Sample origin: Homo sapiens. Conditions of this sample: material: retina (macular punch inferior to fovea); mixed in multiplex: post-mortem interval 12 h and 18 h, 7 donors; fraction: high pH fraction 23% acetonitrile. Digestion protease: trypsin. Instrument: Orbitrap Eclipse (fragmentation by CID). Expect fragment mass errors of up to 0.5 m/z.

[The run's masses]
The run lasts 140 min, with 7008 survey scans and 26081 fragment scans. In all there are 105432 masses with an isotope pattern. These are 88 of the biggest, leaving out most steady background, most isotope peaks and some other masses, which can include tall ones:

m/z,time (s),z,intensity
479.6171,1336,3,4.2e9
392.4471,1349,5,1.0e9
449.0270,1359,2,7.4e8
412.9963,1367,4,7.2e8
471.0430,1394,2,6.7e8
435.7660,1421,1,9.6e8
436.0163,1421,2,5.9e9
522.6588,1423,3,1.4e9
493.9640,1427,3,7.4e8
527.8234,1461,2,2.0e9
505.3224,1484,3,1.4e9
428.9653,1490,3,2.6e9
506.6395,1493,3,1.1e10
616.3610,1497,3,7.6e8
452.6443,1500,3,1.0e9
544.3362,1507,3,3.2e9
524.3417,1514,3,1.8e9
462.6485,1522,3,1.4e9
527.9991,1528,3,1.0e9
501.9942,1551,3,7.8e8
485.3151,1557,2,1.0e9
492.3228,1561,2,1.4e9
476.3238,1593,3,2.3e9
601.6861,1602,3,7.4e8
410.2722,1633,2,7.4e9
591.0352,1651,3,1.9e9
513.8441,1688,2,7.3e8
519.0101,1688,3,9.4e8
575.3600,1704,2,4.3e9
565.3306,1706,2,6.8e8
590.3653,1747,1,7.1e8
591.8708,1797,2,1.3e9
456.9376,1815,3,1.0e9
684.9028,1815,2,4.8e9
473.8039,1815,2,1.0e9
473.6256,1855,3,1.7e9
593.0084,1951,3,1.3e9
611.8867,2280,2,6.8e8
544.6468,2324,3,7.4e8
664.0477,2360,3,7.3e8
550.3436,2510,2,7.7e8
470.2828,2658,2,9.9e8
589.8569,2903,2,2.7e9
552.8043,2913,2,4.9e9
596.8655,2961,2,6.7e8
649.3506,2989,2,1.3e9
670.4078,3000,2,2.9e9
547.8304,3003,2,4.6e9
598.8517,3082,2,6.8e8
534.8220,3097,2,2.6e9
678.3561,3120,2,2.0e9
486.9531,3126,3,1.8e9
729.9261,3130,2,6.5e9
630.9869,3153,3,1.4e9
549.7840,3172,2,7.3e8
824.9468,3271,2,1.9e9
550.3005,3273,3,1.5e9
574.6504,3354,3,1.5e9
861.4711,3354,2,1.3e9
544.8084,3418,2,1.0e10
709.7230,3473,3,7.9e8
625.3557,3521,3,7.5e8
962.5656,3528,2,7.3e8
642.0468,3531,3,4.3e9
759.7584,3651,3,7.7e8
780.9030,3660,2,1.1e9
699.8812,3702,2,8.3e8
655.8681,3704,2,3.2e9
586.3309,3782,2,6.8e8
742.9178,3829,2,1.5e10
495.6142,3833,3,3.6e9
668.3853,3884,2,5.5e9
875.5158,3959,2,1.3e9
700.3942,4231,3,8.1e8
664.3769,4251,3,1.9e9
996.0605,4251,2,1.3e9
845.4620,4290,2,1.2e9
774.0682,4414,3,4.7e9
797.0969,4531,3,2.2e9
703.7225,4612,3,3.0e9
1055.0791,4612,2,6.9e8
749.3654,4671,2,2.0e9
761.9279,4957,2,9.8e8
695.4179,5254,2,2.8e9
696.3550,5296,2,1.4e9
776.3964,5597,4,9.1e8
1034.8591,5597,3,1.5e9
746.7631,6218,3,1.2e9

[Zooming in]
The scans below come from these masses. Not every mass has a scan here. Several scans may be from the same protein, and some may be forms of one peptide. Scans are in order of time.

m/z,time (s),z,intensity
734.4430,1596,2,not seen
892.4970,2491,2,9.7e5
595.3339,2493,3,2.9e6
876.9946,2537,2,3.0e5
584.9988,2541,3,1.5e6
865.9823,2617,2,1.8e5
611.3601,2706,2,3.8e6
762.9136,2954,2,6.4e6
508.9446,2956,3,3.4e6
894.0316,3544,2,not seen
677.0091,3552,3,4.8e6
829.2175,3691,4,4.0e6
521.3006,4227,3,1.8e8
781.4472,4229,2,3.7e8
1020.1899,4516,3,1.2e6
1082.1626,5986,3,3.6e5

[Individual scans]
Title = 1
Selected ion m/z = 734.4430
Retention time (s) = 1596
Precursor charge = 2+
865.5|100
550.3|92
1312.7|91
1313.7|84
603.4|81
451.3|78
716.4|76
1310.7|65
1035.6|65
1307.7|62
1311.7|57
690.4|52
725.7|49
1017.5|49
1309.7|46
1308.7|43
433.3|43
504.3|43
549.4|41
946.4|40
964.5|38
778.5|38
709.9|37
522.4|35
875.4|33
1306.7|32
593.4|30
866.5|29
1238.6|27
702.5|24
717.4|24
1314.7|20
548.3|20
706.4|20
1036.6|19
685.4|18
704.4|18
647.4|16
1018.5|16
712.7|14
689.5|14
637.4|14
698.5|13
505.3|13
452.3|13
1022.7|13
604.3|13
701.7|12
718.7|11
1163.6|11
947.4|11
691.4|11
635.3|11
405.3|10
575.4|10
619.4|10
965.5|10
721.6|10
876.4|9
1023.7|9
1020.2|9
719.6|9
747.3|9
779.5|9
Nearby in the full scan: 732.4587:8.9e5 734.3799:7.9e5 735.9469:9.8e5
Possible sequences:
  (+304.21)-QAVSGQAAK(+304.21) | 0.99
Source protein: Microtubule-associated protein 6 (MAP6, Q96JE9)
Interpreted peaks: a1 at 405.3, b1 at 433.3, y1 at 451.3, y1 M+1 at 452.3, b2 or y2-H2O at 504.3, y2 at 522.4, a3 or y3-H2O at 575.4, y3 at 593.4, b3 at 603.4, b3 M+1 at 604.3, b4 at 690.4, b4 M+1 at 691.4, y4-NH3 at 704.4, parent-H2O^2 at 725.7, b5 at 747.3, y5 at 778.5, y5 M+1 at 779.5, y6 at 865.5, y6 M+1 at 866.5, b6 at 875.4, b6 M+1 at 876.4, b7 at 946.4, b7 M+1 at 947.4, y7 at 964.5, y7 M+1 at 965.5, b8 at 1017.5, y8 at 1035.6, y8 M+1 at 1036.6

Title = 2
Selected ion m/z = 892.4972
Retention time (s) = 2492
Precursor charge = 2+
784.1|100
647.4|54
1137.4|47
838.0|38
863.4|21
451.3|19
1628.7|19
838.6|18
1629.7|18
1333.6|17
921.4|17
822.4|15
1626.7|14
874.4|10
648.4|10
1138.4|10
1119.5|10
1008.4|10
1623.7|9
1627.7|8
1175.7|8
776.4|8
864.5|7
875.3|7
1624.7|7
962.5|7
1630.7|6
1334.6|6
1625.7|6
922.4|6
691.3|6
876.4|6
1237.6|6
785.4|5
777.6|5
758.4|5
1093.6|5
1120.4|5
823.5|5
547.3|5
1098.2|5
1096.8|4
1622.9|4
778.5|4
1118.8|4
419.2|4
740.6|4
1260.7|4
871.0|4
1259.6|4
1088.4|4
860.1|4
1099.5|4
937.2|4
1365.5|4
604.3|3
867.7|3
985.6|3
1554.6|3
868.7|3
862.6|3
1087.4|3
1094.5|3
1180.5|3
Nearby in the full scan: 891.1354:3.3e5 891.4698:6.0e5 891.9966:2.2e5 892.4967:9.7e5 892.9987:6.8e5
Possible sequences:
  (+304.21)-NQGSMVSEPVK(+304.21) | 0.99
Source protein: Microtubule-associated protein 6 (MAP6, Q96JE9)
Interpreted peaks: b1 at 419.2, y1 at 451.3, b3 at 604.3, y3 at 647.4, y3 M+1 at 648.4, b4 at 691.3, y4-H2O at 758.4, y4 at 776.4, b5 at 822.4, b5 M+1 at 823.5, y5 at 863.4, y5 M+1 at 864.5, b6 at 921.4, b6 M+1 at 922.4, y6 at 962.5, b7 at 1008.4, y7 at 1093.6, y7 M+1 at 1094.5, b8-H2O at 1119.5, b8 at 1137.4, b8 M+1 at 1138.4, y8 at 1180.5, y9 at 1237.6, b10 at 1333.6, b10 M+1 at 1334.6

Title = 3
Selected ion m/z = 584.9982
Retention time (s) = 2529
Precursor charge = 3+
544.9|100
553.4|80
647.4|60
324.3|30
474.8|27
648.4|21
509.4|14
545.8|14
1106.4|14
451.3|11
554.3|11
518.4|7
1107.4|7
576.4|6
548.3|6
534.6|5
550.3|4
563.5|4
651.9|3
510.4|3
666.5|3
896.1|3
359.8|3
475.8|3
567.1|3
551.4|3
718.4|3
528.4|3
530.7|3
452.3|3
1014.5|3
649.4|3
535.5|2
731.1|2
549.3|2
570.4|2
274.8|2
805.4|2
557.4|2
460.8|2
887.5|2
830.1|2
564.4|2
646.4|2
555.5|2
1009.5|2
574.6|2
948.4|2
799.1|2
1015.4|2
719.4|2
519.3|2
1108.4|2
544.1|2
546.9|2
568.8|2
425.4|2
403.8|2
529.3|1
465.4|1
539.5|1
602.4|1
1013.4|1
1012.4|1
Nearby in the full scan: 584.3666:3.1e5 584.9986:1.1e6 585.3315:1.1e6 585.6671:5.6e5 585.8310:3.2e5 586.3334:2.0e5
Possible sequences:
  (+304.21)-DQGPM(+15.99)VSAPVK(+304.21) | 0.99
Source protein: Microtubule-associated protein 6 (MAP6, Q96JE9)
Interpreted peaks: y3^2 at 324.3, y4^2 at 359.8, y1 at 451.3, y1 M+1 at 452.3, b6^2 at 474.8, b7-H2O^2 at 509.4, b7^2 at 518.4, b8-H2O^2 at 544.9, b2 at 548.3, b2 M+1 at 549.3, y2 at 550.3, b8^2 at 553.4, y3 at 647.4, y3 M+1 at 648.4, b10^2 at 651.9, y4 at 718.4, y5 at 805.4, b6 at 948.4, b8 at 1106.4, b8 M+1 at 1107.4

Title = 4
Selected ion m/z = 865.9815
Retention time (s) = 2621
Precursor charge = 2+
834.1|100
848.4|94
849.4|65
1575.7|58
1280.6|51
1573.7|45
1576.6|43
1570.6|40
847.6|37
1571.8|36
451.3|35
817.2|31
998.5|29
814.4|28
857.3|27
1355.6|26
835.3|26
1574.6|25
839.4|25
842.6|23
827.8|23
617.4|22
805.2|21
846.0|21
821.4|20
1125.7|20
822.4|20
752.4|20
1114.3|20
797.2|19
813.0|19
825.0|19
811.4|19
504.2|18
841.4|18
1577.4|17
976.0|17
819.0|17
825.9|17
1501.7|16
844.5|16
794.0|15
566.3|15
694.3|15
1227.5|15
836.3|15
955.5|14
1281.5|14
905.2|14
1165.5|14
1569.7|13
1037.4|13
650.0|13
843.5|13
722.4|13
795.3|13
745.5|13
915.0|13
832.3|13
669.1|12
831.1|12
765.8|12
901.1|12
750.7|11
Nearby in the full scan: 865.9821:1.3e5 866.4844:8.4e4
Possible sequences:
  (+304.21)-AQLQEYQDK(+304.21) | 0.99
Source protein: Golgin subfamily B member 1 (GOLGB1, Q14789)
Interpreted peaks: y1 at 451.3, b2 at 504.2, y2 at 566.3, b3 at 617.4, y3 at 694.3, b4 at 745.5, y4-H2O at 839.4, b6 at 1037.4, b7 at 1165.5, y7 at 1227.5, b8 at 1280.6, b8 M+1 at 1281.5, y8 at 1355.6

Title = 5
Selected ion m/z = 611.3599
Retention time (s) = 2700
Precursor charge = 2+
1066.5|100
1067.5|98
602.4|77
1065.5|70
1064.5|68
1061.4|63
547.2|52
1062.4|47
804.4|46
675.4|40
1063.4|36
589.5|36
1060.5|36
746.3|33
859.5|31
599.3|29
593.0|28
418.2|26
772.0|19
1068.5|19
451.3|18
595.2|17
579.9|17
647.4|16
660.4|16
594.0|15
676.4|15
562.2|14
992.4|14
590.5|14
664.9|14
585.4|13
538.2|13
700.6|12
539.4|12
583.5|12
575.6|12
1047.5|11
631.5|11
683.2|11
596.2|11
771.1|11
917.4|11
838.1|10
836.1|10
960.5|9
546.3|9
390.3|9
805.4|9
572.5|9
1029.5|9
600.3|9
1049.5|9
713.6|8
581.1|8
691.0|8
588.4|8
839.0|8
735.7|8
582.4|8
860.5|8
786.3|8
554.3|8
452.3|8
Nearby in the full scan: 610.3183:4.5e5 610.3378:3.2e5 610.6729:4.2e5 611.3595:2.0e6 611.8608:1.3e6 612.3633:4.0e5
Possible sequences:
  (+304.21)-LQEALTSR | 0.99
Source protein: Golgin subfamily B member 1 (GOLGB1, Q14789)
Interpreted peaks: b1 at 418.2, b2 at 546.3, y5 at 547.2, parent-H2O^2 at 602.4, a3 at 647.4, b3 at 675.4, b4 at 746.3, y7-H2O at 786.3, y7 at 804.4, y7 M+1 at 805.4, b5 at 859.5, b5 M+1 at 860.5, b6 at 960.5, b7-H2O at 1029.5, b7 at 1047.5

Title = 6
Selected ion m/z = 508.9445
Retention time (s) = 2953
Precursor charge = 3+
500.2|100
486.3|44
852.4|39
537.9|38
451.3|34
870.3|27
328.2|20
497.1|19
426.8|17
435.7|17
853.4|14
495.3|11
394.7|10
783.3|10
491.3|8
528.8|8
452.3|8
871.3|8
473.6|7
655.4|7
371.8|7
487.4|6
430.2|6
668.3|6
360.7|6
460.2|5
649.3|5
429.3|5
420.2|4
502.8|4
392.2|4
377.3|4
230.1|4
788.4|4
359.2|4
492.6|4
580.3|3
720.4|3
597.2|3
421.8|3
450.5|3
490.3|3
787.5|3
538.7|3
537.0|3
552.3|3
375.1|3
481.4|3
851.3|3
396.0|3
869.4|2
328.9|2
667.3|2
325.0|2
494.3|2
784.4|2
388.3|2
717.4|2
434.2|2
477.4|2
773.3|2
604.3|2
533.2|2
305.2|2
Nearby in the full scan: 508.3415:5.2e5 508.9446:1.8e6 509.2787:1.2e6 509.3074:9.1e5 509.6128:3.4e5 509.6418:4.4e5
Possible sequences:
  (+304.21)-EYADSFGK(+304.21) | 0.99
Source protein: Ethanolamine-phosphate cytidylyltransferase (PCYT2, Q99447)
Interpreted peaks: y3^2 at 328.2, y4^2 at 371.8, b5-H2O^2 at 426.8, y5^2 at 429.3, b5^2 at 435.7, y1 at 451.3, y1 M+1 at 452.3, y2-H2O at 490.3, y2-NH3 at 491.3, b6-H2O^2 at 500.2, b7-H2O^2 at 528.8, b7^2 at 537.9, b2 at 597.2, y3 at 655.4, b3 at 668.3, b4 at 783.3, b4 M+1 at 784.4, b5-H2O at 852.4, b5-H2O M+1 at 853.4, b5 at 870.3, b5 M+1 at 871.3

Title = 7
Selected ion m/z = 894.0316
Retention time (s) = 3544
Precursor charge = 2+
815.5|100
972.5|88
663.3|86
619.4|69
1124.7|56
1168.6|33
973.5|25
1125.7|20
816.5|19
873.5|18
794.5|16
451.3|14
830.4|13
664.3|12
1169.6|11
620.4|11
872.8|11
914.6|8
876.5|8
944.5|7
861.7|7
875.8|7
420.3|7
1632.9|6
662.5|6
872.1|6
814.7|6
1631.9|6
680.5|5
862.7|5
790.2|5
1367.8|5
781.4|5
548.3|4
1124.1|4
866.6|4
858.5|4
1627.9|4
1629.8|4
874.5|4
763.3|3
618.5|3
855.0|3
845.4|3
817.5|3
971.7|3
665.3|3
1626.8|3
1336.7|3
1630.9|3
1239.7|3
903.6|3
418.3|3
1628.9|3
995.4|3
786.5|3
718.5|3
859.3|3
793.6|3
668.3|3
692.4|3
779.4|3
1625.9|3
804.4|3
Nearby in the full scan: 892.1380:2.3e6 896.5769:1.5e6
Possible sequences:
  (+304.21)-DQDPLVPVPAK(+304.21) | 0.99
Source protein: Microtubule-associated protein 6 (MAP6, Q96JE9)
Interpreted peaks: b1 at 420.3, y1 at 451.3, b2 at 548.3, y3 at 619.4, b3 at 663.3, b3 M+1 at 664.3, y4 at 718.5, y5 at 815.5, y5 M+1 at 816.5, b5 at 873.5, b5 M+1 at 874.5, y6 at 914.6, a6 at 944.5, b6 at 972.5, b6 M+1 at 973.5, y8 at 1124.7, y8 M+1 at 1125.7, b8 at 1168.6, b8 M+1 at 1169.6, y9 at 1239.7, b10 at 1336.7, y10 at 1367.8

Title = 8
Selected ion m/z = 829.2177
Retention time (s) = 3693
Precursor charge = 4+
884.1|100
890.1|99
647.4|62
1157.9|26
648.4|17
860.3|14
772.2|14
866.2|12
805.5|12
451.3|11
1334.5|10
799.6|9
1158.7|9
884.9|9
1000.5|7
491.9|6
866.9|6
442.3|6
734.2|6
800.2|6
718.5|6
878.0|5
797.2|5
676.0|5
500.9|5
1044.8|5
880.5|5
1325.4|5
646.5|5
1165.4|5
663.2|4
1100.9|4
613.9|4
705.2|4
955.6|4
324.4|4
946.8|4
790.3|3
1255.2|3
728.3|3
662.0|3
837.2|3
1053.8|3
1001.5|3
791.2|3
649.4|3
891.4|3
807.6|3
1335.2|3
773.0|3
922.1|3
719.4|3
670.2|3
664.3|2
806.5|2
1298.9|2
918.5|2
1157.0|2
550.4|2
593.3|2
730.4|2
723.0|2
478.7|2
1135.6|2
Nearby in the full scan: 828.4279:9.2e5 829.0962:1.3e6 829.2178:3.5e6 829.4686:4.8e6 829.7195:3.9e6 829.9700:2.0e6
Possible sequences:
  (+304.21)-DQDHTVPEPLK(+304.21)N(+0.98)ESPVISAPVK(+304.21) | 0.80
  anything else | 0.20
Source protein: Microtubule-associated protein 6 (MAP6, Q96JE9), if the peptide is right
Interpreted peaks: y1 at 451.3, y2 at 550.4, y3 at 647.4, y3 M+1 at 648.4, b3 at 663.2, b3 M+1 at 664.3, y4 at 718.5, y4 M+1 at 719.4, y16^3 at 772.2, y5 at 805.5, y5 M+1 at 806.5, b18^3 at 866.2, b19^3 at 890.1, y6 at 918.5, b6 at 1000.5, b6 M+1 at 1001.5, y14^2 at 1044.8, y16^2 at 1157.9, b17^2 at 1255.2, b18^2 at 1298.9, b19^2 at 1334.5

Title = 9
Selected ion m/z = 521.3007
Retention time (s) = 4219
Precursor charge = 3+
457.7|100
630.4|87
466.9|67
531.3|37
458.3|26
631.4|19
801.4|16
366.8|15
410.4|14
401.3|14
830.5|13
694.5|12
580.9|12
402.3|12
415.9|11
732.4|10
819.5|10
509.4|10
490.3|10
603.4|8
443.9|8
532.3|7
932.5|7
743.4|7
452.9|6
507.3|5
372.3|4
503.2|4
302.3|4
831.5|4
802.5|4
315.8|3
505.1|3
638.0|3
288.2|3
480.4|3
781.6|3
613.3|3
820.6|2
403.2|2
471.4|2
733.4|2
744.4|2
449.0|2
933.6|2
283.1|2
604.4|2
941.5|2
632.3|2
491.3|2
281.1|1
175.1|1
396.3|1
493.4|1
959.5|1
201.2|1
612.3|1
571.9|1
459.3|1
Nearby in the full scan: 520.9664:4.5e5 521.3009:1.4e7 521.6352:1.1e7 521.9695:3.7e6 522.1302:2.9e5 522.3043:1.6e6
Possible sequences:
  (+304.21)-GQLESIVENIR | 0.99
Source protein: ATP-dependent 6-phosphofructokinase, liver type (PFKL, P17858)
Interpreted peaks: y2 at 288.2, b3^2 at 302.3, y5^2 at 315.8, b4^2 at 366.8, y6^2 at 372.3, b5-H2O^2 at 401.3, y3 at 402.3, y3 M+1 at 403.2, b5^2 at 410.4, y7^2 at 415.9, b6-H2O^2 at 457.7, b6^2 at 466.9, y8^2 at 480.4, b2 at 490.3, b2 M+1 at 491.3, b7-H2O^2 at 507.3, y4 at 531.3, y4 M+1 at 532.3, b8^2 at 580.9, b3 at 603.4, b3 M+1 at 604.4, y5-NH3 at 613.3, y5 at 630.4, y5 M+1 at 631.4, b9^2 at 638.0, b10^2 at 694.5, b4 at 732.4, b4 M+1 at 733.4, y6 at 743.4, y6 M+1 at 744.4, b5-H2O at 801.4, b5 at 819.5, b5 M+1 at 820.6, y7 at 830.5, y7 M+1 at 831.5, b6 at 932.5, b6 M+1 at 933.6, y8 at 959.5

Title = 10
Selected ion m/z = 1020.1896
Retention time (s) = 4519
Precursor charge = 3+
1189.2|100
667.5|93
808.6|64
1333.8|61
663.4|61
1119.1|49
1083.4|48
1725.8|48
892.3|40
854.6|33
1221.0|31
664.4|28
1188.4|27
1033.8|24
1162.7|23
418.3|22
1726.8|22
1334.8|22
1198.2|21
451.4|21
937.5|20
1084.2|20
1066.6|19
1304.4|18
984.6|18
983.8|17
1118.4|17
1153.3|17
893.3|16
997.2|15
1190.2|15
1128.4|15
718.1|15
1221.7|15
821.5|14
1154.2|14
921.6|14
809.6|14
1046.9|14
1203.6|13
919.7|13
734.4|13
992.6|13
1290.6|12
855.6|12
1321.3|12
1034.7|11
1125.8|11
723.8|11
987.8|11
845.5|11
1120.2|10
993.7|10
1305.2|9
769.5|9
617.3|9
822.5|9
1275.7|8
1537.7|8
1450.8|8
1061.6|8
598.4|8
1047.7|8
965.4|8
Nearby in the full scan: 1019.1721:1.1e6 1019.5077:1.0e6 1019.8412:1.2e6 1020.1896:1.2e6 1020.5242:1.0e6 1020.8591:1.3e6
Possible sequences:
  (+304.21)-LPSTDQQESC(+57.02)SSTPGLEEPLFK(+304.21) | 0.99
Source protein: Golgin subfamily B member 1 (GOLGB1, Q14789)
Interpreted peaks: b1 at 418.3, y1 at 451.4, y2 at 598.4, y9^2 at 667.5, y10^2 at 718.1, b11^2 at 769.5, y4 at 808.6, y4 M+1 at 809.6, b13-H2O^2 at 854.6, y14-H2O^2 or y5-H2O at 919.7, y5 at 937.5, b16^2 at 997.2, b17^2 at 1061.6, y6 at 1066.6, y7-NH3 at 1162.7, b8 at 1203.6, b9 at 1290.6, y21^2 at 1321.3, y9 at 1333.8, y9 M+1 at 1334.8, b10 at 1450.8, b11 at 1537.7, b13 at 1725.8, b13 M+1 at 1726.8

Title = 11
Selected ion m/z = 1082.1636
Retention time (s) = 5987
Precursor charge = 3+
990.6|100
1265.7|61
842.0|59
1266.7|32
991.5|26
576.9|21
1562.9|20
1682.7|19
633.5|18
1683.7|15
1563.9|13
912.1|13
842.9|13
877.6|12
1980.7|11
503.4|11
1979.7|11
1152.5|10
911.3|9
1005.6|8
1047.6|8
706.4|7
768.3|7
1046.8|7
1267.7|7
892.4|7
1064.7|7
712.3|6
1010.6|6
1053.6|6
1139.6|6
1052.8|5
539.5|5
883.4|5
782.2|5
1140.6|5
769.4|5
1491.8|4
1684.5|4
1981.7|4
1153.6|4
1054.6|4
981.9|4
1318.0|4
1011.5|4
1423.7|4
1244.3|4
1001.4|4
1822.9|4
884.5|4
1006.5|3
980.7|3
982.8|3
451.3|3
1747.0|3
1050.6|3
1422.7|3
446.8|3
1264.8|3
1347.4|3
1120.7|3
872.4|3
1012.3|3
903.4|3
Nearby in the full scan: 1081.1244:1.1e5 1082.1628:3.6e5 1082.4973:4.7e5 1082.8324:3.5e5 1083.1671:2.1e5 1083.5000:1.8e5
Possible sequences:
  (+304.21)-ASGADWLFIPEAPPEDGWENFM(+15.99)C(+57.02)ER | 0.90
Source protein: ATP-dependent 6-phosphofructokinase, liver type (PFKL, P17858)
Interpreted peaks: b7^2 at 503.4, b8^2 at 576.9, b9^2 at 633.5, b5 at 706.4, y13^2 at 842.0, y6 at 872.4, y14^2 at 877.6, b6 at 892.4, y16^2 at 990.6, y7 at 1001.4, b7 at 1005.6, b7 M+1 at 1006.5, y18^2 at 1120.7, b8 at 1152.5, b8 M+1 at 1153.6, b20^2 at 1244.3, b9 at 1265.7, b9 M+1 at 1266.7, b11 at 1491.8, b12 at 1562.9, b12 M+1 at 1563.9, y13 at 1682.7, y13 M+1 at 1683.7, y16 at 1979.7, y16 M+1 at 1980.7

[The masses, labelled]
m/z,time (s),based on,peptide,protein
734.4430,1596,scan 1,(+304.21)-QAVSGQAAK(+304.21),MAP6
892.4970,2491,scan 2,(+304.21)-NQGSMVSEPVK(+304.21),MAP6
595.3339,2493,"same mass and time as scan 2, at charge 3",(+304.21)-NQGSMVSEPVK(+304.21),MAP6
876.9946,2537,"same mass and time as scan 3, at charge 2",(+304.21)-DQGPM(+15.99)VSAPVK(+304.21),MAP6
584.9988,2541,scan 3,(+304.21)-DQGPM(+15.99)VSAPVK(+304.21),MAP6
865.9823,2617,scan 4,(+304.21)-AQLQEYQDK(+304.21),GOLGB1
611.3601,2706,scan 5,(+304.21)-LQEALTSR,GOLGB1
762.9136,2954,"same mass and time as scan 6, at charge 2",(+304.21)-EYADSFGK(+304.21),PCYT2
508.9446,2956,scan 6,(+304.21)-EYADSFGK(+304.21),PCYT2
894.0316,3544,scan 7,(+304.21)-DQDPLVPVPAK(+304.21),MAP6
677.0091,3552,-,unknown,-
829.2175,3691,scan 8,(+304.21)-DQDHTVPEPLK(+304.21)N(+0.98)ESPVISAPVK(+304.21) (uncertain),"MAP6, if the peptide is right"
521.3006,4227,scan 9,(+304.21)-GQLESIVENIR,PFKL
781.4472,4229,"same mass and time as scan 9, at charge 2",(+304.21)-GQLESIVENIR,PFKL
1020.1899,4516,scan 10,(+304.21)-LPSTDQQESC(+57.02)SSTPGLEEPLFK(+304.21),GOLGB1
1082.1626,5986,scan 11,(+304.21)-ASGADWLFIPEAPPEDGWENFM(+15.99)C(+57.02)ER,PFKL

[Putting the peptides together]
- Scans 1, 2, 3 and 7: 4 peptides of Microtubule-associated protein 6 (MAP6, Q96JE9). These scans cover residues 401-409, 594-604, 660-670 and 759-769 of its 813 residues. Scan 8 may belong here too.
- Scans 4, 5 and 10: 3 peptides of Golgin subfamily B member 1 (GOLGB1, Q14789). These scans cover residues 1180-1187, 1248-1269 and 2919-2927 of its 3259 residues.
- Scans 9 and 11: 2 peptides of ATP-dependent 6-phosphofructokinase, liver type (PFKL, P17858). These scans cover residues 222-246 and 475-485 of its 780 residues.